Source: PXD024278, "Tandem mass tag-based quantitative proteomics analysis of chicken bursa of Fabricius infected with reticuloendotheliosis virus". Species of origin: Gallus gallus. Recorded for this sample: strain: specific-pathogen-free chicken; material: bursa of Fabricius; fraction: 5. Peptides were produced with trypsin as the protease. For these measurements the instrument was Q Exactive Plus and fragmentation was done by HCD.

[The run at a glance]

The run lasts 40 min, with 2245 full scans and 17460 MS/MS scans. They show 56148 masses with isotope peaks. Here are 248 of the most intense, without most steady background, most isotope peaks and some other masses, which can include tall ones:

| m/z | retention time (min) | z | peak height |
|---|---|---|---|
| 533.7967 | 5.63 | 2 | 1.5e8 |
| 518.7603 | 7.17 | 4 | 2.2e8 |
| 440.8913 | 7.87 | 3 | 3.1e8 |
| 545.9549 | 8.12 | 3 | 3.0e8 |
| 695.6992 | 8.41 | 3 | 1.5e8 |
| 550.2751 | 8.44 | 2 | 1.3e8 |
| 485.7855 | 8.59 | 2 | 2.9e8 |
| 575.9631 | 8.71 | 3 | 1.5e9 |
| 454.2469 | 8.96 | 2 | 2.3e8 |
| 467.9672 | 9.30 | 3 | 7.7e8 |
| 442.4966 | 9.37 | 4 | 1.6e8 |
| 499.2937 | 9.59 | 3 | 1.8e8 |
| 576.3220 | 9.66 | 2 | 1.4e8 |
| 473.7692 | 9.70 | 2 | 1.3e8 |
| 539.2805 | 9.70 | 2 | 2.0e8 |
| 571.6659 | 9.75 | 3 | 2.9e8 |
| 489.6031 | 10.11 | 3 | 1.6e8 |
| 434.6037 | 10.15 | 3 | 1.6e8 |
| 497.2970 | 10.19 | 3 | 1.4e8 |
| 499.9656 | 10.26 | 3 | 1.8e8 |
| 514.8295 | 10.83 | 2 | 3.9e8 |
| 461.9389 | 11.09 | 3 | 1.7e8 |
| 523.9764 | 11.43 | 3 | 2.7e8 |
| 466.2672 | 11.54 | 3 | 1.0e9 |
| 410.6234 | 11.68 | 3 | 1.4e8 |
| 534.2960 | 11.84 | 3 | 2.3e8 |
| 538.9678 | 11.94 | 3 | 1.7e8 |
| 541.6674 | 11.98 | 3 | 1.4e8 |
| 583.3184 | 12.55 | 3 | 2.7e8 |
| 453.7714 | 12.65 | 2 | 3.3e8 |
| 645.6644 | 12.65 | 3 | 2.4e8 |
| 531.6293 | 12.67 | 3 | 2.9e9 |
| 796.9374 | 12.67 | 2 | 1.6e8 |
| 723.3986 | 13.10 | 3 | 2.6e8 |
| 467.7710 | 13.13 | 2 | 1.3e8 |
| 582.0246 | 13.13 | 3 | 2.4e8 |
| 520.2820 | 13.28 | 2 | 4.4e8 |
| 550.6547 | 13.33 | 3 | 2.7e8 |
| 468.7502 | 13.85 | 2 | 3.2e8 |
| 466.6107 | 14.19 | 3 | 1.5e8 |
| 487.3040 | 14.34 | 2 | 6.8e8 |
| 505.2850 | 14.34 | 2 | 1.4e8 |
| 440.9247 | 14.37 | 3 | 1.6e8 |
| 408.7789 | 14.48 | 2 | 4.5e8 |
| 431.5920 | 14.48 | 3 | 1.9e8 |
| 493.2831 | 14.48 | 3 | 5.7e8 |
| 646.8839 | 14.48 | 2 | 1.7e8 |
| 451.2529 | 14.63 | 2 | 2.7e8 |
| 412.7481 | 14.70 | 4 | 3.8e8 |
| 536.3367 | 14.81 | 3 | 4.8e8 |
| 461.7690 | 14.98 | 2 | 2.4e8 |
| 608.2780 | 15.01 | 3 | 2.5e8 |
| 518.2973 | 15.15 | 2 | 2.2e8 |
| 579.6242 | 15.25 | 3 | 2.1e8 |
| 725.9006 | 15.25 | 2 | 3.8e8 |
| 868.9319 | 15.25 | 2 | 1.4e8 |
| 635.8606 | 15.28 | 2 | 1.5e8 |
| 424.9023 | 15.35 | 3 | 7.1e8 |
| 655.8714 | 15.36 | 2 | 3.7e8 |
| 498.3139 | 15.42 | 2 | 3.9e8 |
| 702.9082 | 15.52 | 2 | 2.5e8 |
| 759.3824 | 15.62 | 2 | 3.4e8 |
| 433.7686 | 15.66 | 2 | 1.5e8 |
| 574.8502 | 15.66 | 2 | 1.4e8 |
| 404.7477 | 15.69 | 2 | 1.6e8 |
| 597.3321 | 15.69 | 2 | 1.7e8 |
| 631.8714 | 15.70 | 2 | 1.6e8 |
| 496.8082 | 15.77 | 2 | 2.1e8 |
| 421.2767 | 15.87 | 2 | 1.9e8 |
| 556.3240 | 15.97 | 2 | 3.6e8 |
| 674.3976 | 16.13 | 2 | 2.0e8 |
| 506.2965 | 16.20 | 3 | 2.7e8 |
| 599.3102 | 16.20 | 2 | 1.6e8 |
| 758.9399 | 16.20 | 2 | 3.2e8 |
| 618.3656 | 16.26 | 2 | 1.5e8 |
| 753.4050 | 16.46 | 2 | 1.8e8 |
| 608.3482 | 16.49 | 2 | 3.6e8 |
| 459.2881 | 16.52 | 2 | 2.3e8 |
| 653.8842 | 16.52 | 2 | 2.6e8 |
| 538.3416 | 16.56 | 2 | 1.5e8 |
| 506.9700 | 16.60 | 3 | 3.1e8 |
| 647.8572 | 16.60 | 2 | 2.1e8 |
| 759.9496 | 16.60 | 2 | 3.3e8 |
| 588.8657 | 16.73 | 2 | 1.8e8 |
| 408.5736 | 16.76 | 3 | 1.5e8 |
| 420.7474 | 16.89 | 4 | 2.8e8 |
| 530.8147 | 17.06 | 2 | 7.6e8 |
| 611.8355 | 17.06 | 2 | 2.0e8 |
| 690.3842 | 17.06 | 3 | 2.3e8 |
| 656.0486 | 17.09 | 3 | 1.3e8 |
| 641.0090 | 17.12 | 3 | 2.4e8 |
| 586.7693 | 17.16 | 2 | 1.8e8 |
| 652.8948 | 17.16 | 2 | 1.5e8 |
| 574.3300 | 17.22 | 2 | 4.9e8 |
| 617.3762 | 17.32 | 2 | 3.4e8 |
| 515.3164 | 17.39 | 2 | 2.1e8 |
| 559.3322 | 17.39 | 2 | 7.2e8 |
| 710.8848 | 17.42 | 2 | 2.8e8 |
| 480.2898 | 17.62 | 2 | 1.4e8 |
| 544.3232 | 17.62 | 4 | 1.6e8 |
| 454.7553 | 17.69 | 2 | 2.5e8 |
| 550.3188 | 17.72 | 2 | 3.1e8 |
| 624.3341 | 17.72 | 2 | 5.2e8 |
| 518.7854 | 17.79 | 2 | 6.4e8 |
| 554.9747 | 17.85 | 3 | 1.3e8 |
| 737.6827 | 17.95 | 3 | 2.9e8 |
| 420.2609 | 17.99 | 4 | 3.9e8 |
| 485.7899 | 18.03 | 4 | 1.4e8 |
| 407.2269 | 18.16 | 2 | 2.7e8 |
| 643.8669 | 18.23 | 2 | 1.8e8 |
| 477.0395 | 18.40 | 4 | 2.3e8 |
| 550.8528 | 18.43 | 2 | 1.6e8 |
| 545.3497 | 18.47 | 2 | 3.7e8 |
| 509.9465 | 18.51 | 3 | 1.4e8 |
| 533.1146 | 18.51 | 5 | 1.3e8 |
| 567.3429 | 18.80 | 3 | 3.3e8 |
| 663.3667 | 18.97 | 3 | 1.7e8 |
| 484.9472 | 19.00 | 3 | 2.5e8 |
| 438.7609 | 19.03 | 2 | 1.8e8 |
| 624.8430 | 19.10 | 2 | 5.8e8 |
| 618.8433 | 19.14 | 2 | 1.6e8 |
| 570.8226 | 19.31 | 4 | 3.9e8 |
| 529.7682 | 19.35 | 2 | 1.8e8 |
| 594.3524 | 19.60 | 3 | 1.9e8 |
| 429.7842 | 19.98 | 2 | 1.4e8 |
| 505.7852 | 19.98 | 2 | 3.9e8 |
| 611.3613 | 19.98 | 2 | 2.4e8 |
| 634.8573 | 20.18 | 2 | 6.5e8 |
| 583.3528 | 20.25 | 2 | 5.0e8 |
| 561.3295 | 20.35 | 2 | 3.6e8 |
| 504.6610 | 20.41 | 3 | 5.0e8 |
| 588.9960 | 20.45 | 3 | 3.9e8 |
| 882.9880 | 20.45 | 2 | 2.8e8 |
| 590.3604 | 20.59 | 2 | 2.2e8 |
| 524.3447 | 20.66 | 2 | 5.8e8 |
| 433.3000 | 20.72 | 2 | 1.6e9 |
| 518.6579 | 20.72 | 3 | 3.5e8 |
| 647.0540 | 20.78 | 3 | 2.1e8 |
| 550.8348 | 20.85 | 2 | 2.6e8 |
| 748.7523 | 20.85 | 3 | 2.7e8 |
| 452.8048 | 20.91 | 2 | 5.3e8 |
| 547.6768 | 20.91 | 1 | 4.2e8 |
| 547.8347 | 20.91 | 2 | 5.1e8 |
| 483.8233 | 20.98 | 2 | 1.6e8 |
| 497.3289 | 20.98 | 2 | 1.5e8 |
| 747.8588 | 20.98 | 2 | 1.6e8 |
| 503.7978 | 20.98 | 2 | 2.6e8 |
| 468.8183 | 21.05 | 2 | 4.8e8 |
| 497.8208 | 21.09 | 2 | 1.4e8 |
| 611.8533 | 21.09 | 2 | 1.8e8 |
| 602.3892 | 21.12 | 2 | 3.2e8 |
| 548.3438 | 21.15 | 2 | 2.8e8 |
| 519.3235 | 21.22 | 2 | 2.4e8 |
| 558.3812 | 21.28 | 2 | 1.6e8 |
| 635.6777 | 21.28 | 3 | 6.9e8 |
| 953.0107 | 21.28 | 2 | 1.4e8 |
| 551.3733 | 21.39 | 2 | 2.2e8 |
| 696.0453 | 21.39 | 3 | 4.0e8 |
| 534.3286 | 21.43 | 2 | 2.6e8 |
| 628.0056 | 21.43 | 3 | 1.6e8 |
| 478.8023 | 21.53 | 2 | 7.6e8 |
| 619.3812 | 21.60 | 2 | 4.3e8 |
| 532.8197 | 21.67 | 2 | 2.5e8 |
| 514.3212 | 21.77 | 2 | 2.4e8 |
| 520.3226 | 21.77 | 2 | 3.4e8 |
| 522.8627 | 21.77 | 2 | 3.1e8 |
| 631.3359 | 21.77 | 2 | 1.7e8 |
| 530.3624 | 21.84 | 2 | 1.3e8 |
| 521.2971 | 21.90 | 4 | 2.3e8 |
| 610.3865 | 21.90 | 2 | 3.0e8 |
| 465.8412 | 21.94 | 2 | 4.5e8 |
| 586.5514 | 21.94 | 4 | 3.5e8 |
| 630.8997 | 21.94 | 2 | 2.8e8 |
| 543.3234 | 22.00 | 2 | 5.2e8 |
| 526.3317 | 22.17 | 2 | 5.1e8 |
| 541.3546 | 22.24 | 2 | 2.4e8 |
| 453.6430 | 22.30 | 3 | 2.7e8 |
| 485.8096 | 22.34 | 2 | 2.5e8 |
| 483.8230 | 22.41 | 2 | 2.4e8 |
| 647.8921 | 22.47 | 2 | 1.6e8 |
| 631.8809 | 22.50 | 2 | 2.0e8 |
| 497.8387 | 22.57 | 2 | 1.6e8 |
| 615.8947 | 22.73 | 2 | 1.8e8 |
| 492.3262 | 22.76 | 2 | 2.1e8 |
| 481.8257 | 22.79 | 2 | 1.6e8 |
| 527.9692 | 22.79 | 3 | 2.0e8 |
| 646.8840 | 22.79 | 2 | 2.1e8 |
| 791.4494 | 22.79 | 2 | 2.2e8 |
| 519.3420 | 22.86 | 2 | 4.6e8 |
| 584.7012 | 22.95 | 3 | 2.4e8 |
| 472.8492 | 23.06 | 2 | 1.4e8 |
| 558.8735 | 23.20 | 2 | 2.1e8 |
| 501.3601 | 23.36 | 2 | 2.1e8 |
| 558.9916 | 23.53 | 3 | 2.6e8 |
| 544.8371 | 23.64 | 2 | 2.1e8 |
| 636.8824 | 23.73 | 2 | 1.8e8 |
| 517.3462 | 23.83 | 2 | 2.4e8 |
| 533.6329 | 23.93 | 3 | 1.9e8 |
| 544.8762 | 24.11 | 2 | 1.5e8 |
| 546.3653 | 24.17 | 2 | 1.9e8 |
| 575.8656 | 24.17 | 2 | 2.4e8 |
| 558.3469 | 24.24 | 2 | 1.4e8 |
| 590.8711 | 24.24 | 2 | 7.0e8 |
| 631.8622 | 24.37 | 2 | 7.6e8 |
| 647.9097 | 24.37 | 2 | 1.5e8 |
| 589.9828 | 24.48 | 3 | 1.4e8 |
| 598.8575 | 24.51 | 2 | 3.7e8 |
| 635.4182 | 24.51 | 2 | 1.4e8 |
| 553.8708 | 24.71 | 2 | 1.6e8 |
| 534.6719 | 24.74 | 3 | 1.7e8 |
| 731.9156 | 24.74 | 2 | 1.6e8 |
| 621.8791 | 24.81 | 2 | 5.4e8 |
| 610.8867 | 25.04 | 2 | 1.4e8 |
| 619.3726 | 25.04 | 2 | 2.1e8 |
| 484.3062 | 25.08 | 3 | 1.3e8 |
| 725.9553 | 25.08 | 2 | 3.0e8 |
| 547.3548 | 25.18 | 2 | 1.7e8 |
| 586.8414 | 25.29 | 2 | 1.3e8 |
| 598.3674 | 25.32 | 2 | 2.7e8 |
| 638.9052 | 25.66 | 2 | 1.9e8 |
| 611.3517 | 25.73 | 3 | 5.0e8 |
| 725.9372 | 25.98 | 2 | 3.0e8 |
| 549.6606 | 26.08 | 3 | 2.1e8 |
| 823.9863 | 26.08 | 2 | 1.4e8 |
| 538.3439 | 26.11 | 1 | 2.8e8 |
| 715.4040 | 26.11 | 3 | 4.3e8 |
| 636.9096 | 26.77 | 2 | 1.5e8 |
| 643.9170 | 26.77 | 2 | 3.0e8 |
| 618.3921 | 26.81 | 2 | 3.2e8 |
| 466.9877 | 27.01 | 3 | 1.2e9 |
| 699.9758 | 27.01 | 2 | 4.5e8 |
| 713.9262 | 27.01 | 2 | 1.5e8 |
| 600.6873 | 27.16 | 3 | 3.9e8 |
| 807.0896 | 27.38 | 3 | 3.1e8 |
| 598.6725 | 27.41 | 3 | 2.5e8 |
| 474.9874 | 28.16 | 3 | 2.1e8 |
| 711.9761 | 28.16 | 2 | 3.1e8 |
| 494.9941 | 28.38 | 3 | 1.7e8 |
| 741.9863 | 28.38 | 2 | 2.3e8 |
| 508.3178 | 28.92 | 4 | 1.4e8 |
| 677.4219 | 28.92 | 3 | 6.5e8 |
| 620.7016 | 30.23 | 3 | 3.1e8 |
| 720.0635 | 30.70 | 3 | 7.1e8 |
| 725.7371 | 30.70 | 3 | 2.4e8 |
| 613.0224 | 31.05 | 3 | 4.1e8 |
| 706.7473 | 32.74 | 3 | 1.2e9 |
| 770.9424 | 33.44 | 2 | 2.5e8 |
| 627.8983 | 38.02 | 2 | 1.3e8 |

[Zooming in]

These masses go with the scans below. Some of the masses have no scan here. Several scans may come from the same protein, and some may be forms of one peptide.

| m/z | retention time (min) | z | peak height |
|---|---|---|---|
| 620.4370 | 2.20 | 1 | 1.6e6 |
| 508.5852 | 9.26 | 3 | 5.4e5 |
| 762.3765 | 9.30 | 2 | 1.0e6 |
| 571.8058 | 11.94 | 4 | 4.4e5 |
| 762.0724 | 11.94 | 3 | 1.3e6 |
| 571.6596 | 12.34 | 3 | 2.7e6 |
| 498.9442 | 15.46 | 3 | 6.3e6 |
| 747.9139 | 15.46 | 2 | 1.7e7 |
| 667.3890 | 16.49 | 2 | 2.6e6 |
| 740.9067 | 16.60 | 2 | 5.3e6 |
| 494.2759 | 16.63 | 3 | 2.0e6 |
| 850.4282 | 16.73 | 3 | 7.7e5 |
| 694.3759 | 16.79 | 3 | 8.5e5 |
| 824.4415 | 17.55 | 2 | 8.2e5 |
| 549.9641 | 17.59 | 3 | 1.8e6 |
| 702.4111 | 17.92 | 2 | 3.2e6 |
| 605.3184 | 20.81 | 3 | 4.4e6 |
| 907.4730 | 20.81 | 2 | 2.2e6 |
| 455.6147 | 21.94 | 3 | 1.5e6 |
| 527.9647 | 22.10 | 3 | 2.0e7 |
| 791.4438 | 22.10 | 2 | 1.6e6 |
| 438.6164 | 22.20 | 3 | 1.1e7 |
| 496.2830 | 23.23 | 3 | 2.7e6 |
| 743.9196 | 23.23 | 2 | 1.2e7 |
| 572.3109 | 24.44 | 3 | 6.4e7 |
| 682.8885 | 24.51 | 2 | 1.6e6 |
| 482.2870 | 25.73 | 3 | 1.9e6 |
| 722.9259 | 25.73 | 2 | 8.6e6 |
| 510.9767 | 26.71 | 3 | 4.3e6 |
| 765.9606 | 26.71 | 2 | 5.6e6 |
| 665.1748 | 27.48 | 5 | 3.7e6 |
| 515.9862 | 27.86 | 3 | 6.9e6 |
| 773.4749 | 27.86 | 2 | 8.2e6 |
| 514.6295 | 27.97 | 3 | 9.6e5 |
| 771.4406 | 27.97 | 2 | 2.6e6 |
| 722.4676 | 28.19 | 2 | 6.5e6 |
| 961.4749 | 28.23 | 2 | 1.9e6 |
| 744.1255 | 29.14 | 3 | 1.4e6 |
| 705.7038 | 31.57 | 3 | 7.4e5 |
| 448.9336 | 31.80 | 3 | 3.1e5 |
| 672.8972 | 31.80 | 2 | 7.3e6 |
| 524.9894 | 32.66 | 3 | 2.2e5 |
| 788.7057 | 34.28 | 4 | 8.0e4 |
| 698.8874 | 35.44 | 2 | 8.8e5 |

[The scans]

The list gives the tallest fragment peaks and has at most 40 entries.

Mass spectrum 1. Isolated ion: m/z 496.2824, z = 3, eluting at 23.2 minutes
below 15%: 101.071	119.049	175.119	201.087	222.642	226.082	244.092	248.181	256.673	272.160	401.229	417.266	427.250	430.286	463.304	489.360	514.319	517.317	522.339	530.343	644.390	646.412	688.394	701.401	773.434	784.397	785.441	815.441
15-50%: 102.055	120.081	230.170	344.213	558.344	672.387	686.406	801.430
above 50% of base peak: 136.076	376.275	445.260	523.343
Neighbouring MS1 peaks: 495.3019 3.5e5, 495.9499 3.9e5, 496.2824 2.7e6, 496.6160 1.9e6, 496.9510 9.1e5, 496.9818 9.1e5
Proposed sequence: [+229.1629]-NTLNEYFK[+229.1629], 0.99
Protein: Nuclear RNA export factor 1 (NXF1, A0A8V0X1Y3)
Marked peaks: immonium E at 102.055, immonium F at 120.081, immonium Y at 136.076, int(NE-18) at 226.082, whole tag at 230.170, int(NE) at 244.092, b1 at 344.213, y1 at 376.275, a2 at 417.266, b2-18 at 427.250, b2 at 445.260, y2 at 523.343, b3 at 558.344, a4 at 644.390, b4 at 672.387, y3 at 686.406, a5 at 773.434, b5-17 at 784.397, b5 at 801.430

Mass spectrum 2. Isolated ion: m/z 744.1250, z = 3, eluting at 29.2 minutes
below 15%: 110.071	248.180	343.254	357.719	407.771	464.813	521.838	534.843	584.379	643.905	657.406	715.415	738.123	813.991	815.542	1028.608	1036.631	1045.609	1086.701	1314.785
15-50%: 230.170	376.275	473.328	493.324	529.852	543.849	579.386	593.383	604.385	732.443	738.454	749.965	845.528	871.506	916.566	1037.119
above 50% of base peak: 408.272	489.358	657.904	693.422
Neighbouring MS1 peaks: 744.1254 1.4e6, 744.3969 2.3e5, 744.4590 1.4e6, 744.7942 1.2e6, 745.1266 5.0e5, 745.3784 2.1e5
Proposed sequence: [+229.1629]-IK[+229.1629]DLGTVEALQN[+0.9840]LK[+229.1629], 0.99
Protein: Acidic leucine-rich nuclear phosphoprotein 32 family member E (ANP32E, Q5F4A3)
Marked peaks: whole tag at 230.170, b1 at 343.254, y1 at 376.275, b3^2 at 408.272, b4^2 at 464.813, y2 at 489.358, b5^2 at 493.324, b6-18^2 at 534.843, b6^2 at 543.849, b7-18^2 at 584.379, b7^2 at 593.383, y3 at 604.385, b8^2 at 657.904, b9^2 at 693.422, y4-17 at 715.415, y4 at 732.443, precursor-18^3 at 738.123, precursor-17^3 at 738.454, b10^2 at 749.965, b11^2 at 813.991, b3 at 815.542, y5 at 845.528, b12^2 at 871.506, y6 at 916.566, y7 at 1045.609

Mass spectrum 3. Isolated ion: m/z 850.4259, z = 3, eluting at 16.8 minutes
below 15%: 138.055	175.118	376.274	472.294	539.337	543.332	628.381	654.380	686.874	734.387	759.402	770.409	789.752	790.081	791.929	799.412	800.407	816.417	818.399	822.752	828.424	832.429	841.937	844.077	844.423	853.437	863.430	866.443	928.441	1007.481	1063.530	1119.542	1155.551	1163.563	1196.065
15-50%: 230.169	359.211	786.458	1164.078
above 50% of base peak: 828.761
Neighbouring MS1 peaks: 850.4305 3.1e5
Proposed sequence: [+229.1629]-ELATDEEC[+57.0215]PK[+229.1629]M[+15.9949]C[+57.0215]AYK[+229.1629] via the M+1 peak, 0.98
Protein: Phosphatidylinositol transfer protein beta isoform (RCJMB04_22n3, Q5ZIY2)
Marked peaks: whole tag at 230.169, b1 at 359.211, y1 at 376.274, b2 at 472.294, y2 at 539.337, b3 at 543.332, b5 at 759.402, y4 at 770.409, b10^2 at 816.417, precursor-64^3 at 828.761, precursor-17^3 at 844.423, y5-64 at 853.437

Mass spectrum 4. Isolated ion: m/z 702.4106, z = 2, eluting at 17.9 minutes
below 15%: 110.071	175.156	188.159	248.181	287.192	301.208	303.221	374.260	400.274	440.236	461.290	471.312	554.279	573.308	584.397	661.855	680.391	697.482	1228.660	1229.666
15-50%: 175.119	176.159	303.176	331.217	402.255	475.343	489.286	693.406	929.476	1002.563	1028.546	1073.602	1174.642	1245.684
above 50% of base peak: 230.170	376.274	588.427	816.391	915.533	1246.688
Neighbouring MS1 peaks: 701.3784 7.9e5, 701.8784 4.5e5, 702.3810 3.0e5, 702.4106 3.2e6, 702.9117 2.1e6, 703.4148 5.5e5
Proposed sequence: [+229.1629]-TASPDDIVK[+229.1629], 0.99
Protein: HBS1 like translational GTPase (HBS1L, A0A8V0XPX1)
Marked peaks: whole tag at 230.170, a1 at 303.221, b1 at 331.217, a2 at 374.260, y1 at 376.274, b2 at 402.255, a3 at 461.290, y2 at 475.343, b3 at 489.286, y3 at 588.427, precursor-18^2 at 693.406, b6 at 816.391, y6 at 915.533, b7 at 929.476, y7 at 1002.563, b8 at 1028.546, y8 at 1073.602

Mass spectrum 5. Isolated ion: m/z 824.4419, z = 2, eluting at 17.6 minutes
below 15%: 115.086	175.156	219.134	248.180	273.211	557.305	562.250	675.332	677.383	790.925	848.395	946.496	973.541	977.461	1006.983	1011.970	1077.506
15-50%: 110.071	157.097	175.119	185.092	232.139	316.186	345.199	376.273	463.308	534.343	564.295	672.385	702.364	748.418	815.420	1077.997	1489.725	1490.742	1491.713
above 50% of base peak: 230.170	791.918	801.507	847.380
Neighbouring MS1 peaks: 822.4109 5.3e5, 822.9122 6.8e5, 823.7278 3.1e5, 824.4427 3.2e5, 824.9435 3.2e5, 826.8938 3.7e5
Proposed sequence: [+229.1629]-DC[+57.0215]GIGDPAVASK[+229.1629], 0.99
Protein: Pentatricopeptide repeat domain 1 (PTCD1, F1NIF9)
Marked peaks: whole tag at 230.170, b1 at 345.199, y1 at 376.273, y2 at 463.308, y3 at 534.343, b3 at 562.250, b4 at 675.332, y6 at 801.507, b6 at 847.380, y8 at 973.541

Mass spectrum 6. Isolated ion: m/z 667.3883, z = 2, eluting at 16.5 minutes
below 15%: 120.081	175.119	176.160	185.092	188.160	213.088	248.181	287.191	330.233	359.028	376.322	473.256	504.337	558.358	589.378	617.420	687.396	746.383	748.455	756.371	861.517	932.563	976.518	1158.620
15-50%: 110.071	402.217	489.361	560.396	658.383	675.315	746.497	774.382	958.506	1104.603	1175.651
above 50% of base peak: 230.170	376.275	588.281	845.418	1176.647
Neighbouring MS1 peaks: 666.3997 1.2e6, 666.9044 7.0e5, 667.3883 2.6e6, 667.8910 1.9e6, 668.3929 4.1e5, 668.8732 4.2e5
Proposed sequence: [+229.1629]-GDADSVAIK[+229.1629], 0.99
Protein: DNA topoisomerase 2-beta (TOP2B, O42131)
Marked peaks: whole tag at 230.170, b1 at 287.191, y4^2 at 330.233, y1 at 376.275, b2 at 402.217, b3 at 473.256, y2 at 489.361, y3 at 560.396, b4 at 588.281, precursor-18^2 at 658.383, b5 at 675.315, a6 at 746.383, y5 at 746.497, b6-18 at 756.371, b6 at 774.382, b7 at 845.418, y6 at 861.517, y7 at 932.563, b8 at 958.506

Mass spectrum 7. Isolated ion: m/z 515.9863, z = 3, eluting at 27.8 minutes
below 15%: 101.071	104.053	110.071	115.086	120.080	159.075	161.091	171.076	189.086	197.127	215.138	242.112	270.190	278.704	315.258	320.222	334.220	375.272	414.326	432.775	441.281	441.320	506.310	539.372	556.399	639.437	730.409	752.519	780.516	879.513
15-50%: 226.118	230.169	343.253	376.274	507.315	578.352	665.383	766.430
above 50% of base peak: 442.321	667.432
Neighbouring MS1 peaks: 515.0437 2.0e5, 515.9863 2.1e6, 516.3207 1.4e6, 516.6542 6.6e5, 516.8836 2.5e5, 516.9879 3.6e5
Proposed sequence: [+229.1629]-IVPQITSAMK[+229.1629], 0.99
Protein: DNA topoisomerase 2-beta (TOP2B, O42131)
Marked peaks: immonium Q at 101.071, immonium M at 104.053, int(SA) at 159.075, int(TS-28) at 161.091, int(TS-18) at 171.076, int(TS) at 189.086, int(VP) at 197.127, int(IT) at 215.138, int(PQ) at 226.118, whole tag at 230.169, a1 at 315.258, b1 at 343.253, y1 at 376.274, a2 at 414.326, b2 at 442.321, y2 at 507.315, b3 at 539.372, y3 at 578.352, a4 at 639.437, y4 at 665.383, b4 at 667.432, a5 at 752.519, y5 at 766.430, b5 at 780.516, y6 at 879.513

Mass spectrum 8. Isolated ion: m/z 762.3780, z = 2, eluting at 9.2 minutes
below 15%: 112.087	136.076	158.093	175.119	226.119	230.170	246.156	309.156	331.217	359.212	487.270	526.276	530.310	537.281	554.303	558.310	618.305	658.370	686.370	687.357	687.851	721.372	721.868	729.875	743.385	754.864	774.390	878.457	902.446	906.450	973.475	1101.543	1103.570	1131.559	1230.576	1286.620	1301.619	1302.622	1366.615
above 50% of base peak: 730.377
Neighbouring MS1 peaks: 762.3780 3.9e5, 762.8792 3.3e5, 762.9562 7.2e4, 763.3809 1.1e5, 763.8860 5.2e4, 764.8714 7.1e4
Proposed sequence: [+229.1629]-EQAQGYPQM[+15.9949]AR, 0.99
Protein: Alpha-N-acetylgalactosaminidase (NAGA, Q90744)
Marked peaks: immonium R-17 at 112.087, immonium Y at 136.076, y1-17 at 158.093, y1 at 175.119, whole tag at 230.170, y2 at 246.156, a1 at 331.217, b1 at 359.212, b2 at 487.270, a3 at 530.310, y5-64 at 554.303, b3 at 558.310, y5 at 618.305, a4 at 658.370, b4 at 686.370, precursor-64^2 at 730.377, b5 at 743.385, y7-64 at 774.390, a6 at 878.457, y8-64 at 902.446, b6 at 906.450, y10-64 at 1101.543, a8 at 1103.570, b8 at 1131.559

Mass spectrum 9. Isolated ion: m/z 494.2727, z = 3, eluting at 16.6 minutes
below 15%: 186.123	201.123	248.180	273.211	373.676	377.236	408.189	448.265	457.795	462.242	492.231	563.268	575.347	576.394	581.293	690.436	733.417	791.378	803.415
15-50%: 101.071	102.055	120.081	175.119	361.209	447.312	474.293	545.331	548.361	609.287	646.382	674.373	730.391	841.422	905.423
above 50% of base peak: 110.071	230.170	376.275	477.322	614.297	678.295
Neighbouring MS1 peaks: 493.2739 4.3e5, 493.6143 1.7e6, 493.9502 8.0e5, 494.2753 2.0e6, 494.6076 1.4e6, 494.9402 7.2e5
Proposed sequence: [+229.1629]-M[+15.9949]DADINVTK[+229.1629], 0.99
Protein: Formin binding protein 1 (FNBP1, A0A8V1A961)
Marked peaks: whole tag at 230.170, y1 at 376.275, y2 at 477.322, b2 at 492.231, b3 at 563.268, y3 at 576.394, b4-64 at 614.297, b4 at 678.295, y4 at 690.436, b5 at 791.378, b6-64 at 841.422, b6 at 905.423

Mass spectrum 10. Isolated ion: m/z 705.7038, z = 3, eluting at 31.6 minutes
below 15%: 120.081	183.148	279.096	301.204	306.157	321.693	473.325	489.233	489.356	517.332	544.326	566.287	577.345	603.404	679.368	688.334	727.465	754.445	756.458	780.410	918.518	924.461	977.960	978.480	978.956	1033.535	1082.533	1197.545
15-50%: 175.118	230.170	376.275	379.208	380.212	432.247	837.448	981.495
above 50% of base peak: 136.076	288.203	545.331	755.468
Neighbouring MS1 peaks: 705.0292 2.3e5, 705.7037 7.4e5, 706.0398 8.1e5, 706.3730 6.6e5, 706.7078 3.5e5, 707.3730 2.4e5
Proposed sequence: [+229.1629]-AMLPLYDTGSGTIYDLR, 0.99
Protein: heparosan-N-sulfate-glucuronate 5-epimerase (GLCE, A0A8V0Z2Q6)
Marked peaks: immonium Y at 136.076, y1 at 175.118, whole tag at 230.170, int(YD) at 279.096, y2 at 288.203, b1 at 301.204, b2 at 432.247, int(PLYD) at 489.233, a3 at 517.332, b3 at 545.331, y4 at 566.287, y5 at 679.368, a5 at 727.465, b5 at 755.468, y6 at 780.410, y7 at 837.448, b6 at 918.518, y8 at 924.461, y9 at 981.495, b7 at 1033.535, y10 at 1082.533, y11 at 1197.545

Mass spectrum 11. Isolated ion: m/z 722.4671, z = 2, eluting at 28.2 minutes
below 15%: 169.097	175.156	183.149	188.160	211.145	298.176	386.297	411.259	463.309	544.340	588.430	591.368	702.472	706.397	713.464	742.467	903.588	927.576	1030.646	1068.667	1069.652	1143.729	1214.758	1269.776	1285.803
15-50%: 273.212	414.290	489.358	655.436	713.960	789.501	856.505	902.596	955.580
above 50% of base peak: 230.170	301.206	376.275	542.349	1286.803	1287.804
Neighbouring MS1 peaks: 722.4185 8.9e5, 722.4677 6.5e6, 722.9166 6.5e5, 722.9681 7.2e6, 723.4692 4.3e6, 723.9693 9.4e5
Proposed sequence: [+229.1629]-ALQLSNVLK[+229.1629], 0.99
Protein: Acyloxyacyl hydrolase (AOAH, A0A8V0Z4K6)
Marked peaks: whole tag at 230.170, a1 at 273.212, b1 at 301.206, y1 at 376.275, a2 at 386.297, b2 at 414.290, y2 at 489.358, b3 at 542.349, y3 at 588.430, b4 at 655.436, y4 at 702.472, precursor-18^2 at 713.464, precursor-17^2 at 713.960, b5 at 742.467, y5 at 789.501, b6 at 856.505, y6 at 902.596, a7 at 927.576, b7 at 955.580, y7 at 1030.646, b8 at 1068.667, y8 at 1143.729

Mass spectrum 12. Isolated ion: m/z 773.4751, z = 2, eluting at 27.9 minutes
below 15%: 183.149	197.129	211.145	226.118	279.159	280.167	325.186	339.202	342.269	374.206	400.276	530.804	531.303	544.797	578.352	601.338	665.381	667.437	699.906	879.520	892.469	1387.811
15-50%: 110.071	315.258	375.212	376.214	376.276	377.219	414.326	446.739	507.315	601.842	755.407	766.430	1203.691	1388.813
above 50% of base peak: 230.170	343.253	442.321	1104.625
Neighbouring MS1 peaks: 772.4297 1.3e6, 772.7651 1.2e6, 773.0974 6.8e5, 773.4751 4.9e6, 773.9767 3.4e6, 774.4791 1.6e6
The same neutral mass as scan 7, in a different charge state and at about the same time. The peaks in common include scan 7's b2, b4, y1, y2, y3, y4, y5 and y6.
Proposed sequence: [+229.1629]-IVPQITSAMK[+229.1629], 0.99
Protein: DNA topoisomerase 2-beta (TOP2B, O42131)
Marked peaks: int(VP) at 197.129, int(PQ) at 226.118, whole tag at 230.170, a1 at 315.258, int(VPQ) at 325.186, int(PQI) at 339.202, b1 at 343.253, y1 at 376.276, a2 at 414.326, b2 at 442.321, y2 at 507.315, y3 at 578.352, y4 at 665.381, b4 at 667.437, y5 at 766.430, y6 at 879.520, y8 at 1104.625, y9 at 1203.691

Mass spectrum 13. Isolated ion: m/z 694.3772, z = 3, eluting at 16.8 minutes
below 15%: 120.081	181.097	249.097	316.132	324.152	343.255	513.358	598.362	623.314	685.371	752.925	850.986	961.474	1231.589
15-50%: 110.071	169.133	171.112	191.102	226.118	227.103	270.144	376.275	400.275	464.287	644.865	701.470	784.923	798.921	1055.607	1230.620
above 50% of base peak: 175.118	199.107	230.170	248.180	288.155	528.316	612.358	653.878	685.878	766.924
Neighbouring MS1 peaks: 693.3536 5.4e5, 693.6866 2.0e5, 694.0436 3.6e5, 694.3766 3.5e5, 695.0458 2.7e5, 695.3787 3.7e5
Proposed sequence: [+229.1629]-GGK[+229.1629]PEQPAM[+15.9949]PQ[+0.9840]PVPTA via the M+1 peak, 0.80
Protein: DNA-(apurinic or apyrimidinic site) lyase (RCJMB04_19g1, Q5ZJC1), if the peptide is right
Marked peaks: y2 at 191.102, whole tag at 230.170, y3-18 at 270.144, y3 at 288.155, int(PAM[+15.9949]) at 316.132, int(PQ[+0.9840]P) at 324.152, b5^2 at 464.287, b6^2 at 528.316, b8^2 at 612.358, b9^2 at 685.878, b3 at 701.470, b11^2 at 798.921

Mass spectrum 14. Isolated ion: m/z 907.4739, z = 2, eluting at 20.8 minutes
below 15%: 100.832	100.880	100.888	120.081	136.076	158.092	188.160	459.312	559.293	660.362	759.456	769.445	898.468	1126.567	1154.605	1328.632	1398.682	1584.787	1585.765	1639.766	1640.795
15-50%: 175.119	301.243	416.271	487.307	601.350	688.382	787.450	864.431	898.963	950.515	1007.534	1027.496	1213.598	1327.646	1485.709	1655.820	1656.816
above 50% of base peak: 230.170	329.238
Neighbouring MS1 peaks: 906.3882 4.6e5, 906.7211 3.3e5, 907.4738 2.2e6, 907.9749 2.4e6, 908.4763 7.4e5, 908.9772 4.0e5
Proposed sequence: [+229.1629]-VSANSVYGFTGAQAGR, 0.99
Protein: DNA polymerase (POLD1, A0A8V0X331)
Marked peaks: immonium F at 120.081, immonium Y at 136.076, y1-17 at 158.092, y1 at 175.119, whole tag at 230.170, a1 at 301.243, b1 at 329.238, b2 at 416.271, a3 at 459.312, b3 at 487.307, y6 at 559.293, b4 at 601.350, b5 at 688.382, a6 at 759.456, b6-18 at 769.445, b6 at 787.450, y9 at 864.431, precursor-18^2 at 898.468, precursor-17^2 at 898.963, b7 at 950.515, b8 at 1007.534, y10 at 1027.496, y11 at 1126.567, b9 at 1154.605, y12 at 1213.598, y13 at 1327.646, y14 at 1398.682, y15 at 1485.709

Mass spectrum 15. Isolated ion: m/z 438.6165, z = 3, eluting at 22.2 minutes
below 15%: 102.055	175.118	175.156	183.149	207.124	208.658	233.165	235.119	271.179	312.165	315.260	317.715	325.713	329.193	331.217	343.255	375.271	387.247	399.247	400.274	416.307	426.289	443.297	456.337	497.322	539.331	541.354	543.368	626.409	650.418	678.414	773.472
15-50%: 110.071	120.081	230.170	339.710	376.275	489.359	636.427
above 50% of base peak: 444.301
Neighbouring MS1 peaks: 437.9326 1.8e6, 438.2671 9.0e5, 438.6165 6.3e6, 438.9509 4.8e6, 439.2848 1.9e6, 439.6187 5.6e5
Proposed sequence: [+229.1629]-TLPHFIK[+229.1629], 0.99
Protein: 3'-5' exoribonuclease (POLR2A, A0A8V0X8E6)
Marked peaks: immonium H at 110.071, immonium F at 120.081, int(PH-28) at 207.124, whole tag at 230.170, int(PH) at 235.119, b1 at 331.217, b4^2 at 339.710, y1 at 376.275, y4^2 at 387.247, a2 at 416.307, b2-18 at 426.289, b2 at 444.301, y2 at 489.359, b3 at 541.354, y3 at 636.427, a4 at 650.418, b4 at 678.414

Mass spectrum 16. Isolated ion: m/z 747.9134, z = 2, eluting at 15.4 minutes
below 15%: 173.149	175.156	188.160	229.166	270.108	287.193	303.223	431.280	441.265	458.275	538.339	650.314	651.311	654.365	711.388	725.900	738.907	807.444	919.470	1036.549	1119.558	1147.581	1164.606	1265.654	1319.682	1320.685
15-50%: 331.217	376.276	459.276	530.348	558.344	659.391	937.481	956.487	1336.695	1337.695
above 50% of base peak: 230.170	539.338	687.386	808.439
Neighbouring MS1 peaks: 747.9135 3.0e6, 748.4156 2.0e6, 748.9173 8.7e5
Proposed sequence: [+229.1629]-TQVEPGDYK[+229.1629], 0.99
Protein: Phosphatidylinositol transfer protein beta isoform (RCJMB04_22n3, Q5ZIY2)
Marked peaks: whole tag at 230.170, int(PGD) at 270.108, a1 at 303.223, b1 at 331.217, y1 at 376.276, a2 at 431.280, b2-18 at 441.265, b2 at 459.276, a3 at 530.348, y2 at 539.338, b3 at 558.344, y3 at 654.365, a4 at 659.391, b4 at 687.386, y4 at 711.388, precursor-18^2 at 738.907, y5 at 808.439, y6-18 at 919.470, y6 at 937.481, b7 at 956.487, y7 at 1036.549, b8 at 1119.558, y8-17 at 1147.581, y8 at 1164.606

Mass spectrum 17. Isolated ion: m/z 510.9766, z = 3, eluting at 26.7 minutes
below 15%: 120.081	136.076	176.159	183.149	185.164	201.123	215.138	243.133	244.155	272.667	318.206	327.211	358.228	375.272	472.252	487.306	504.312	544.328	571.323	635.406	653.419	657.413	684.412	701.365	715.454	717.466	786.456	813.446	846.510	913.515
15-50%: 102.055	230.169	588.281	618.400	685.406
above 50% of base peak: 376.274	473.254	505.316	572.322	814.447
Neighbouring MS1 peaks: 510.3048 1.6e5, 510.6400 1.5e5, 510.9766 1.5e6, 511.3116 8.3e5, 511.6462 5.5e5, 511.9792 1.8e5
Proposed sequence: [+229.1629]-QDVIEVIEK[+229.1629], 0.99
Protein: 3'-5' exoribonuclease (POLR2A, A0A8V0X8E6)
Marked peaks: immonium E at 102.055, int(IE-28) at 215.138, whole tag at 230.169, int(IE) at 243.133, y2-18^2 at 244.155, b1 at 358.228, y1 at 376.274, b2 at 473.254, y2-18 at 487.306, y2 at 505.316, a3 at 544.328, b3 at 572.322, y3 at 618.400, a4 at 657.413, b4 at 685.406, y4 at 717.466, a5 at 786.456, b5 at 814.447, y5 at 846.510, b6 at 913.515

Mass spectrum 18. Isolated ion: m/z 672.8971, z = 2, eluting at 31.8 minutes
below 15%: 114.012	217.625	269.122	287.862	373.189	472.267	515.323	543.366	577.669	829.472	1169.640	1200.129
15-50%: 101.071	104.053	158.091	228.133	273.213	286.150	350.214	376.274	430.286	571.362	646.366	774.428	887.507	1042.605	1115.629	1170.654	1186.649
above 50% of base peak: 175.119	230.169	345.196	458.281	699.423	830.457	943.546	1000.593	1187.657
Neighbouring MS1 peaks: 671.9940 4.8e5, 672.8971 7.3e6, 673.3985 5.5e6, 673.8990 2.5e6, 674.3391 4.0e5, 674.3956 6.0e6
Proposed sequence: [+229.1629]-DLIQMLVQR, 0.99
Protein: DNA topoisomerase 2-beta (TOP2B, O42131)
Marked peaks: immonium Q at 101.071, immonium M at 104.053, y1-17 at 158.091, y1 at 175.119, int(VQ) at 228.133, whole tag at 230.169, y2-17 at 286.150, b1 at 345.196, int(IQM) at 373.189, a2 at 430.286, b2 at 458.281, y4 at 515.323, a3 at 543.366, b3 at 571.362, y5 at 646.366, b4 at 699.423, y6 at 774.428, b5 at 830.457, y7 at 887.507, b6 at 943.546, y8 at 1000.593, b7 at 1042.605, b8 at 1170.654

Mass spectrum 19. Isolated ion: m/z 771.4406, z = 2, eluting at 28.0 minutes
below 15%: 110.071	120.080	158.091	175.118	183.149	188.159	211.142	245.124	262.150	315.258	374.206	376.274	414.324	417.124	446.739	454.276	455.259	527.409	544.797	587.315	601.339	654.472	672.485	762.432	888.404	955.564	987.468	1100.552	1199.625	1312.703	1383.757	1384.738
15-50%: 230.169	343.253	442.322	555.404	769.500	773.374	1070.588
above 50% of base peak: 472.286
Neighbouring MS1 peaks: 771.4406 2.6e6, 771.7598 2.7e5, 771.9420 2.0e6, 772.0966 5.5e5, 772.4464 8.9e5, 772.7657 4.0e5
Proposed sequence: [+229.1629]-LVIVN[+0.9840]GEDPLSR, 0.99
Protein: 3'-5' exoribonuclease (POLR2A, A0A8V0X8E6)
Marked peaks: y1-17 at 158.091, y1 at 175.118, int(PL-28) at 183.149, int(PL) at 211.142, whole tag at 230.169, y2-17 at 245.124, y2 at 262.150, a1 at 315.258, b1 at 343.253, a2 at 414.324, int(N[+0.9840]GED) at 417.124, b2 at 442.322, y4-18 at 454.276, y4-17 at 455.259, y4 at 472.286, a3 at 527.409, b3 at 555.404, y5 at 587.315, b4 at 654.472, precursor-18^2 at 762.432, b5 at 769.500, y7 at 773.374, y8 at 888.404, b7 at 955.564, y9 at 987.468, b8 at 1070.588, y10 at 1100.552, y11 at 1199.625

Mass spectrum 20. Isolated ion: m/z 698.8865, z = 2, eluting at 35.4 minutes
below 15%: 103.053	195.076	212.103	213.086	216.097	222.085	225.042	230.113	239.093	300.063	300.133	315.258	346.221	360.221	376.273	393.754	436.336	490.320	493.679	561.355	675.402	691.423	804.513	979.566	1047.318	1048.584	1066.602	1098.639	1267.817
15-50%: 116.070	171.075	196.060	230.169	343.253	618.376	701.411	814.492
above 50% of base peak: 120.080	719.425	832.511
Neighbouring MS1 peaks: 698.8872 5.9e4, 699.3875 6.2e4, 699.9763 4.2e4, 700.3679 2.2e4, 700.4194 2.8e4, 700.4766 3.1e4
Proposed sequence: [+229.1629]-LFAGTIFSTNP, 0.99
Protein: Proline dehydrogenase (PRODH, F1NRZ9)
Marked peaks: y1 at 116.070, immonium F at 120.080, y2-18 at 212.103, y2-17 at 213.086, int(TN) at 216.097, y2 at 230.113, whole tag at 230.169, a1 at 315.258, b1 at 343.253, b2 at 490.320, b3 at 561.355, b4 at 618.376, b5-18 at 701.411, b5 at 719.425, a6 at 804.513, b6-18 at 814.492, b6 at 832.511, b7 at 979.566, b8-18 at 1048.584, b8 at 1066.602

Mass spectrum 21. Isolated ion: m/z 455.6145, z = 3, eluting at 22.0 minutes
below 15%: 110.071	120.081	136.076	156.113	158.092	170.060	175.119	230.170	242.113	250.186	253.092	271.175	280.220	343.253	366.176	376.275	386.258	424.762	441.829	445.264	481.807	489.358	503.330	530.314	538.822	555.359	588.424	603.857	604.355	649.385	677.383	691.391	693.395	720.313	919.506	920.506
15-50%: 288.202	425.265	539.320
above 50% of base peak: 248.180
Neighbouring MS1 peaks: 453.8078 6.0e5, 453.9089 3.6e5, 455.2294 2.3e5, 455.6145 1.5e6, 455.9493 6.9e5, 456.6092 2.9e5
Proposed sequence: [+229.1629]-LFK[+229.1629]DDIR, 0.55; alternatively [+229.1629]-K[+229.1629]FDIDIR, 0.20
Different peptides fit this precursor.
Marked peaks, assuming the first: immonium F at 120.081, y1-17 at 158.092, y1 at 175.119, whole tag at 230.170, y2-17 at 271.175, y2 at 288.202, b1 at 343.253, b4^2 at 481.807, b5-18^2 at 530.314, b5^2 at 539.320

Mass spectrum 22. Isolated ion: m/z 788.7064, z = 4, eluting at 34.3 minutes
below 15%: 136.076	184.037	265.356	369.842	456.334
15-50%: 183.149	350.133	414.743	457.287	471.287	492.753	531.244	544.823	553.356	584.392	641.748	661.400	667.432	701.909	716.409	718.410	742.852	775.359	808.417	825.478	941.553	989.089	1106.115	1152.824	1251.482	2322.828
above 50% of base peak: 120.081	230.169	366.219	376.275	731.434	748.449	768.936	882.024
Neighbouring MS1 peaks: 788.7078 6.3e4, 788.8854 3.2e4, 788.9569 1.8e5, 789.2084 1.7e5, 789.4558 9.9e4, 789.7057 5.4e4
Proposed sequence: [+229.1629]-LLQM[+15.9949]PLFSDVLLTNSEK[+229.1629]PQFK[+229.1629], 0.99
Protein: PX domain-containing protein kinase-like protein (PXK, A0A3Q2U3Q2)
Marked peaks: immonium F at 120.081, whole tag at 230.169, int(FSD) at 350.133, y4-17^2 at 366.219, y1 at 376.275, b2 at 456.334, y5^2 at 553.356, b3 at 584.392, y7^2 at 661.400, b4-64 at 667.432, y8^2 at 718.410, b4 at 731.434, y4 at 748.449, y9^2 at 768.936, y10^2 at 825.478, y11^2 at 882.024, b6 at 941.553, y15^2 at 1106.115

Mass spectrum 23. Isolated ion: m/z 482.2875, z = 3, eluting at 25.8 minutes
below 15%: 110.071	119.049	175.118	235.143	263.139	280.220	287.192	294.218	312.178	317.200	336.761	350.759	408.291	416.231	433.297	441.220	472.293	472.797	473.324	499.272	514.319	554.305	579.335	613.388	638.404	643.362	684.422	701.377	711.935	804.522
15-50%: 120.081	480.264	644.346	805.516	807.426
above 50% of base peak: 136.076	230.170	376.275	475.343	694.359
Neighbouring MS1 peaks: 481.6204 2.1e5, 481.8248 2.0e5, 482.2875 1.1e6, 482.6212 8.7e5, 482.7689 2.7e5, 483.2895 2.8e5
Proposed sequence: [+229.1629]-SYVDLYVK[+229.1629], 0.99
Protein: DNA topoisomerase 2-beta (TOP2B, O42131)
Marked peaks: immonium Y at 136.076, whole tag at 230.170, int(YV-28) at 235.143, int(YV) at 263.139, b1 at 317.200, y1 at 376.275, y2 at 475.343, b2 at 480.264, b3 at 579.335, y3 at 638.404, b4 at 694.359

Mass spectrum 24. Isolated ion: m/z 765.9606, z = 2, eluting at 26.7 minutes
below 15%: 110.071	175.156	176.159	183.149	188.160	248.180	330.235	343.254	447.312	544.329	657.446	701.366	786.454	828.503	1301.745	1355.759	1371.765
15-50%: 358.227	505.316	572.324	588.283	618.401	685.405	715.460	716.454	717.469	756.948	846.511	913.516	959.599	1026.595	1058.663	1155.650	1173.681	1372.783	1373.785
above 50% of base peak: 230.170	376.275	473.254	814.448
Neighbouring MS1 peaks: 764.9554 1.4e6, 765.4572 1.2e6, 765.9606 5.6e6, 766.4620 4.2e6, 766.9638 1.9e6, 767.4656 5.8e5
Same neutral mass as scan 17, in a different charge state and at about the same time. Shared peaks include that scan's b4, b5, b6, y1, y2, y3, y4 and y5.
Proposed sequence: [+229.1629]-QDVIEVIEK[+229.1629], 0.99
Protein: 3'-5' exoribonuclease (POLR2A, A0A8V0X8E6)
Marked peaks: whole tag at 230.170, a1 at 330.235, b1 at 358.227, y1 at 376.275, b2 at 473.254, y2 at 505.316, a3 at 544.329, b3 at 572.324, y3 at 618.401, b4 at 685.405, y4 at 717.469, precursor-18^2 at 756.948, a5 at 786.454, b5 at 814.448, y5-18 at 828.503, y5 at 846.511, b6 at 913.516, y6 at 959.599, b7 at 1026.595, y7 at 1058.663, b8 at 1155.650, y8 at 1173.681

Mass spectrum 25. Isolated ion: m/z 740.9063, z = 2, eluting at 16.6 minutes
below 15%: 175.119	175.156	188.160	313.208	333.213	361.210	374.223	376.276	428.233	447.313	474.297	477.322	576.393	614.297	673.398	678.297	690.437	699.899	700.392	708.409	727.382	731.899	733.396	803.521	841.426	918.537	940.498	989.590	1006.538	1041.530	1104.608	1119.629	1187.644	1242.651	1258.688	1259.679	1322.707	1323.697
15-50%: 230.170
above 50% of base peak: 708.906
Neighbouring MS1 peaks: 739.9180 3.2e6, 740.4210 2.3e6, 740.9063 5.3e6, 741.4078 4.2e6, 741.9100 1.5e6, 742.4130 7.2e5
Same neutral mass as scan 9, at another charge and at about the same time. Shared peaks include scan 9's b4, y1, y2, y3 and y4.
Proposed sequence: [+229.1629]-M[+15.9949]DADINVTK[+229.1629], 0.99
Protein: Formin binding protein 1 (FNBP1, A0A8V1A961)
Marked peaks: whole tag at 230.170, y1 at 376.276, b2-64 at 428.233, y2 at 477.322, y3 at 576.393, b4-64 at 614.297, b4 at 678.297, y4 at 690.437, precursor-64^2 at 708.906, b5-64 at 727.382, precursor-18^2 at 731.899, y5 at 803.521, b6-64 at 841.426, y6 at 918.537, b7-64 at 940.498, y7 at 989.590, y8 at 1104.608

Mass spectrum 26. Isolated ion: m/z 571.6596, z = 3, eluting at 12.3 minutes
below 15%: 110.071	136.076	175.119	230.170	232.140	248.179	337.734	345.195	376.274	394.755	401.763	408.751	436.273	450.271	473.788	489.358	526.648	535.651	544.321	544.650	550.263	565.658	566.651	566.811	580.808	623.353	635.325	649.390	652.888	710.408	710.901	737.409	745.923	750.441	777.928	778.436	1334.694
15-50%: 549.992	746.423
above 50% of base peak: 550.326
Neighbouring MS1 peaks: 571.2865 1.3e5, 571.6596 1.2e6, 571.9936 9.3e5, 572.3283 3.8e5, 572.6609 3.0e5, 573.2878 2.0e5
Proposed sequence: [+229.1629]-DK[+229.1629]NM[+15.9949]TC[+57.0215]IK[+229.1629], 0.90
Protein: DNA topoisomerase 2-beta (TOP2B, O42131)
Marked peaks: whole tag at 230.170, b1 at 345.195, y1 at 376.274, b3^2 at 408.751, y2 at 489.358, precursor-64^3 at 550.326, precursor-18^3 at 565.658, y3 at 649.390, y4 at 750.441

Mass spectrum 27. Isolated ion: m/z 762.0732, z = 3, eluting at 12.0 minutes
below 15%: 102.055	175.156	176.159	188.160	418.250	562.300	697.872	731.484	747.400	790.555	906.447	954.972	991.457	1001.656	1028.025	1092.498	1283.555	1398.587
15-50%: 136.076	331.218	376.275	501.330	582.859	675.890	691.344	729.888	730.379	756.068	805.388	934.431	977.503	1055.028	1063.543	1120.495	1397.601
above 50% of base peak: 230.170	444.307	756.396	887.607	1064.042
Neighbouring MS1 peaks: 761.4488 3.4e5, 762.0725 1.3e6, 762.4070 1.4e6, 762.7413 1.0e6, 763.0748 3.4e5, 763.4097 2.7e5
Proposed sequence: [+229.1629]-TSGSENEGEYNPGK[+229.1629]K[+229.1629], 0.99
Protein: DNA topoisomerase 2-beta (TOP2B, O42131)
Marked peaks: immonium E at 102.055, immonium Y at 136.076, whole tag at 230.170, b1 at 331.218, y1 at 376.275, b2 at 418.250, y4^2 at 444.307, y5^2 at 501.330, b4 at 562.300, y6^2 at 582.859, y8^2 at 675.890, b5 at 691.344, precursor-18^3 at 756.068, precursor-17^3 at 756.396, y3 at 790.555, b6 at 805.388, y4 at 887.607, b7 at 934.431, b14^2 at 954.972, y14^2 at 977.503, b8 at 991.457, y5 at 1001.656, a9 at 1092.498, b9 at 1120.495, b10 at 1283.555, b11 at 1397.601

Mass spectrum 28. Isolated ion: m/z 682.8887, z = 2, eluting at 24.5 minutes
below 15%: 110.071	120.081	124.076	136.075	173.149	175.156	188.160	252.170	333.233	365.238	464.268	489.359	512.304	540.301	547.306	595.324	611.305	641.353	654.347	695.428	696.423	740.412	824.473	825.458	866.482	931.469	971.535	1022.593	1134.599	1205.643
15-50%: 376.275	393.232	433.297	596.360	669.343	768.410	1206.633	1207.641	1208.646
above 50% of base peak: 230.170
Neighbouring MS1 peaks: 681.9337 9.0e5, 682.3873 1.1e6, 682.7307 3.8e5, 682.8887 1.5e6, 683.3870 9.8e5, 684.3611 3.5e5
Proposed sequence: [+229.1629]-YFEVYGK[+229.1629] via the M+1 peak, 0.99
Protein: heparosan-N-sulfate-glucuronate 5-epimerase (GLCE, A0A8V0Z2Q6)
Marked peaks: immonium F at 120.081, immonium Y at 136.075, whole tag at 230.170, a1 at 365.238, y1 at 376.275, b1 at 393.232, y2 at 433.297, a2 at 512.304, b2 at 540.301, y3 at 596.360, a3 at 641.353, b3 at 669.343, y4 at 695.428, a4 at 740.412, b4 at 768.410, y5 at 824.473, b5 at 931.469, y6 at 971.535

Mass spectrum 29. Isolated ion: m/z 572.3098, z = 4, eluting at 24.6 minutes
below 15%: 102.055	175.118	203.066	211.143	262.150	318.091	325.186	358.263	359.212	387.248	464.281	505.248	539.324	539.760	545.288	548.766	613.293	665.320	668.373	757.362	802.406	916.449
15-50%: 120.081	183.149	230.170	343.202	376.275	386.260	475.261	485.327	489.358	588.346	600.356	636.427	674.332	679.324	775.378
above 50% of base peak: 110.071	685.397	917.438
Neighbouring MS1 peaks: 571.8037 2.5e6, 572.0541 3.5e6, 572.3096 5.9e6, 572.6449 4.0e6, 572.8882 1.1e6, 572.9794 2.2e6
Proposed sequence: [+229.1629]-EWETPHSFNPGHFLK[+229.1629] via the M+2 peak, 0.90
Protein: CP2J2 protein (A0A8V1A6M7)
Marked peaks: immonium E at 102.055, immonium H at 110.071, immonium F at 120.081, whole tag at 230.170, y1-18 at 358.263, b1 at 359.212, y1 at 376.275, y4^2 at 387.248, y6^2 at 464.281, y2 at 489.358, b6^2 at 505.248, b7-18^2 at 539.760, b2 at 545.288, b7^2 at 548.766, b8-18^2 at 613.293, y3 at 636.427, b3 at 674.332, b9^2 at 679.324, b4-18 at 757.362, b4 at 775.378

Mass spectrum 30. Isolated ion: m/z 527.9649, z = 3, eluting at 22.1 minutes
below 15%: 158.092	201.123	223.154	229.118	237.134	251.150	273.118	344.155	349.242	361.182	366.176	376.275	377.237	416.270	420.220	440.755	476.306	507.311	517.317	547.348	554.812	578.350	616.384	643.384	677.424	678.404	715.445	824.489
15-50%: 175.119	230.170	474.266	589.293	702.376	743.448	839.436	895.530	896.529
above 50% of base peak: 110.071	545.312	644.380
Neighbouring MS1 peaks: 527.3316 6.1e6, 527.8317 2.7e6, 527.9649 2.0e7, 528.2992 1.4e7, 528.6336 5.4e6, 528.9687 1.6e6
Proposed sequence: [+229.1629]-SVEVVHIDIADR, 0.99
Protein: Phosphatidylinositol transfer protein beta isoform (RCJMB04_22n3, Q5ZIY2)
Marked peaks: immonium H at 110.071, y1-17 at 158.092, y1 at 175.119, int(VE-28) at 201.123, int(HI-28) at 223.154, int(VE) at 229.118, whole tag at 230.170, int(VH) at 237.134, int(HI) at 251.150, y2-17 at 273.118, y3-17 at 344.155, y3 at 361.182, int(HID) at 366.176, b2 at 416.270, y7^2 at 420.220, b6^2 at 440.755, y4 at 474.266, a3 at 517.317, b3 at 545.312, b8^2 at 554.812, y5 at 589.293, a4 at 616.384, b4 at 644.380, y6 at 702.376, b5 at 743.448, y7 at 839.436

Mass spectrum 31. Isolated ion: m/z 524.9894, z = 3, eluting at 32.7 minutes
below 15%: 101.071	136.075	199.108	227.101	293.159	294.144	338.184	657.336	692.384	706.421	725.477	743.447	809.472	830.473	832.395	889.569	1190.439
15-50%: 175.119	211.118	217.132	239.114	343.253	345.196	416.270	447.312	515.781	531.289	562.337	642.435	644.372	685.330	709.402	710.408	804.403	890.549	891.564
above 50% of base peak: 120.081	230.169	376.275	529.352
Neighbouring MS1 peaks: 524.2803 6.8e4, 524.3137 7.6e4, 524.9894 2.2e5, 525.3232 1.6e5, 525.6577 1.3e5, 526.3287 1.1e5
Proposed sequence: [+229.1629]-SVLITSVLNLER, 0.99
Protein: Acyl-coenzyme A thioesterase 8 (ACOT8, A0A8V0YMJ0)
Marked peaks: y1 at 175.119, whole tag at 230.169, b2 at 416.270, b3 at 529.352, y4 at 531.289, b4 at 642.435, y5 at 644.372, b5-18 at 725.477, y6 at 743.447, y7 at 830.473

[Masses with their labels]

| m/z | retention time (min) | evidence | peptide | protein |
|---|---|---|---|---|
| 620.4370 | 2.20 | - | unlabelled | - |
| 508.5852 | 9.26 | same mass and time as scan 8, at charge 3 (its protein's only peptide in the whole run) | [+229.1629]-EQAQGYPQM[+15.9949]AR | NAGA (rests on one peptide) |
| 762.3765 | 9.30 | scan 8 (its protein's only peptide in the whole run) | [+229.1629]-EQAQGYPQM[+15.9949]AR | NAGA (rests on one peptide) |
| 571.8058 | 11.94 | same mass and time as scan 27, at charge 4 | [+229.1629]-TSGSENEGEYNPGK[+229.1629]K[+229.1629] | TOP2B |
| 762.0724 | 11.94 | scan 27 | [+229.1629]-TSGSENEGEYNPGK[+229.1629]K[+229.1629] | TOP2B |
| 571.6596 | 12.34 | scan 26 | [+229.1629]-DK[+229.1629]NM[+15.9949]TC[+57.0215]IK[+229.1629] | TOP2B |
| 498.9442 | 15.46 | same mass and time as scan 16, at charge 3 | [+229.1629]-TQVEPGDYK[+229.1629] | Phosphatidylinositol transfer protein beta isoform (Q5ZIY2) |
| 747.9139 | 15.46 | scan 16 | [+229.1629]-TQVEPGDYK[+229.1629] | Phosphatidylinositol transfer protein beta isoform (Q5ZIY2) |
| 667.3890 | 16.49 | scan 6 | [+229.1629]-GDADSVAIK[+229.1629] | TOP2B |
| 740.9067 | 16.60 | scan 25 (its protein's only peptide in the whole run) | [+229.1629]-M[+15.9949]DADINVTK[+229.1629] | FNBP1 (rests on one peptide) |
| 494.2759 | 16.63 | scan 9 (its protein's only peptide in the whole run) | [+229.1629]-M[+15.9949]DADINVTK[+229.1629] | FNBP1 (rests on one peptide) |
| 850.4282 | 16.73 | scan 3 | [+229.1629]-ELATDEEC[+57.0215]PK[+229.1629]M[+15.9949]C[+57.0215]AYK[+229.1629] via the M+1 peak | Phosphatidylinositol transfer protein beta isoform (Q5ZIY2) |
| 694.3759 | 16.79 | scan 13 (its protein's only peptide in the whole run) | [+229.1629]-GGK[+229.1629]PEQPAM[+15.9949]PQ[+0.9840]PVPTA via the M+1 peak (uncertain) | DNA-(apurinic or apyrimidinic site) lyase (Q5ZJC1), if the peptide is right (rests on one peptide) |
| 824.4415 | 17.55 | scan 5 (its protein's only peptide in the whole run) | [+229.1629]-DC[+57.0215]GIGDPAVASK[+229.1629] | PTCD1 (rests on one peptide) |
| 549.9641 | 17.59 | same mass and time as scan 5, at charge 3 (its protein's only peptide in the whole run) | [+229.1629]-DC[+57.0215]GIGDPAVASK[+229.1629] | PTCD1 (rests on one peptide) |
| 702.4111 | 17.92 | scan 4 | [+229.1629]-TASPDDIVK[+229.1629] | HBS1L |
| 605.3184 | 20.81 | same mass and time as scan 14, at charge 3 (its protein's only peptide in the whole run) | [+229.1629]-VSANSVYGFTGAQAGR | POLD1 (rests on one peptide) |
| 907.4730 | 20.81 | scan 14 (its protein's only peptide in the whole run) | [+229.1629]-VSANSVYGFTGAQAGR | POLD1 (rests on one peptide) |
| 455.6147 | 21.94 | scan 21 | [+229.1629]-LFK[+229.1629]DDIR (uncertain) | - |
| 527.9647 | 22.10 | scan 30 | [+229.1629]-SVEVVHIDIADR | Phosphatidylinositol transfer protein beta isoform (Q5ZIY2) |
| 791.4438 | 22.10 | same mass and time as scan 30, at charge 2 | [+229.1629]-SVEVVHIDIADR | Phosphatidylinositol transfer protein beta isoform (Q5ZIY2) |
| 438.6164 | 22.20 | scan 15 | [+229.1629]-TLPHFIK[+229.1629] | POLR2A |
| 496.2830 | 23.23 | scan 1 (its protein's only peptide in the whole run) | [+229.1629]-NTLNEYFK[+229.1629] | NXF1 (rests on one peptide) |
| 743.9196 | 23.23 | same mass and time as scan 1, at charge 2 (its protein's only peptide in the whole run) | [+229.1629]-NTLNEYFK[+229.1629] | NXF1 (rests on one peptide) |
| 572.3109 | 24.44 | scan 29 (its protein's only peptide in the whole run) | [+229.1629]-EWETPHSFNPGHFLK[+229.1629] via the M+2 peak | CP2J2 protein (A0A8V1A6M7) (rests on one peptide) |
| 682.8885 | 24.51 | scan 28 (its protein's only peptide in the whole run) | [+229.1629]-YFEVYGK[+229.1629] via the M+1 peak | GLCE (rests on one peptide) |
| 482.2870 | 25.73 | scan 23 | [+229.1629]-SYVDLYVK[+229.1629] | TOP2B |
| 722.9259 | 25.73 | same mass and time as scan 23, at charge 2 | [+229.1629]-SYVDLYVK[+229.1629] | TOP2B |
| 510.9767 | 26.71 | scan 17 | [+229.1629]-QDVIEVIEK[+229.1629] | POLR2A |
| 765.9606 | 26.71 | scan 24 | [+229.1629]-QDVIEVIEK[+229.1629] | POLR2A |
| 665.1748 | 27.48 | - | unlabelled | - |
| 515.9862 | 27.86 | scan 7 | [+229.1629]-IVPQITSAMK[+229.1629] | TOP2B |
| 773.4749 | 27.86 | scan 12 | [+229.1629]-IVPQITSAMK[+229.1629] | TOP2B |
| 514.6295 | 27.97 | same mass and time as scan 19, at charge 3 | [+229.1629]-LVIVN[+0.9840]GEDPLSR | POLR2A |
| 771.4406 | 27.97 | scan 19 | [+229.1629]-LVIVN[+0.9840]GEDPLSR | POLR2A |
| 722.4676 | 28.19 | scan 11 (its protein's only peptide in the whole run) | [+229.1629]-ALQLSNVLK[+229.1629] | AOAH (rests on one peptide) |
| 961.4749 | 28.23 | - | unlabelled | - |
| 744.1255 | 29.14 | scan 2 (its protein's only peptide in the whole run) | [+229.1629]-IK[+229.1629]DLGTVEALQN[+0.9840]LK[+229.1629] | ANP32E (rests on one peptide) |
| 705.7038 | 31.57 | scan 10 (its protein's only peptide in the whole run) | [+229.1629]-AMLPLYDTGSGTIYDLR | GLCE (rests on one peptide) |
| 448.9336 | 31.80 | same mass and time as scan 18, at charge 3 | [+229.1629]-DLIQMLVQR | TOP2B |
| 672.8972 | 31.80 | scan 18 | [+229.1629]-DLIQMLVQR | TOP2B |
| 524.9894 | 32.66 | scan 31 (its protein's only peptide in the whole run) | [+229.1629]-SVLITSVLNLER | ACOT8 (rests on one peptide) |
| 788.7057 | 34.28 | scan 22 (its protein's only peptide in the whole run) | [+229.1629]-LLQM[+15.9949]PLFSDVLLTNSEK[+229.1629]PQFK[+229.1629] | PXK (rests on one peptide) |
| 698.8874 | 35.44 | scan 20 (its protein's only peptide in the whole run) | [+229.1629]-LFAGTIFSTNP | PRODH (rests on one peptide) |

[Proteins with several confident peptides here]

- Scans 3, 16 and 30: 3 peptides of Phosphatidylinositol transfer protein beta isoform (RCJMB04_22n3, Q5ZIY2). These scans cover residues 135-155 and 180-194 of its 272 residues.
- Scans 6, 7, 12, 18, 23, 26 and 27: 6 peptides of DNA topoisomerase 2-beta (TOP2B, O42131). These scans cover residues 125-132, 295-302, 1098-1106, 1247-1256, 1269-1277 and 1552-1566 of its 1627 residues.
- Scans 10 and 28: 2 peptides of heparosan-N-sulfate-glucuronate 5-epimerase (GLCE, A0A8V0Z2Q6). These scans cover residues 123-129 and 535-551 of its 605 residues.
- Scans 15, 17, 19 and 24: 3 peptides of 3'-5' exoribonuclease (POLR2A, A0A8V0X8E6). These scans cover residues 12-20, 107-113 and 321-332 of its 1271 residues.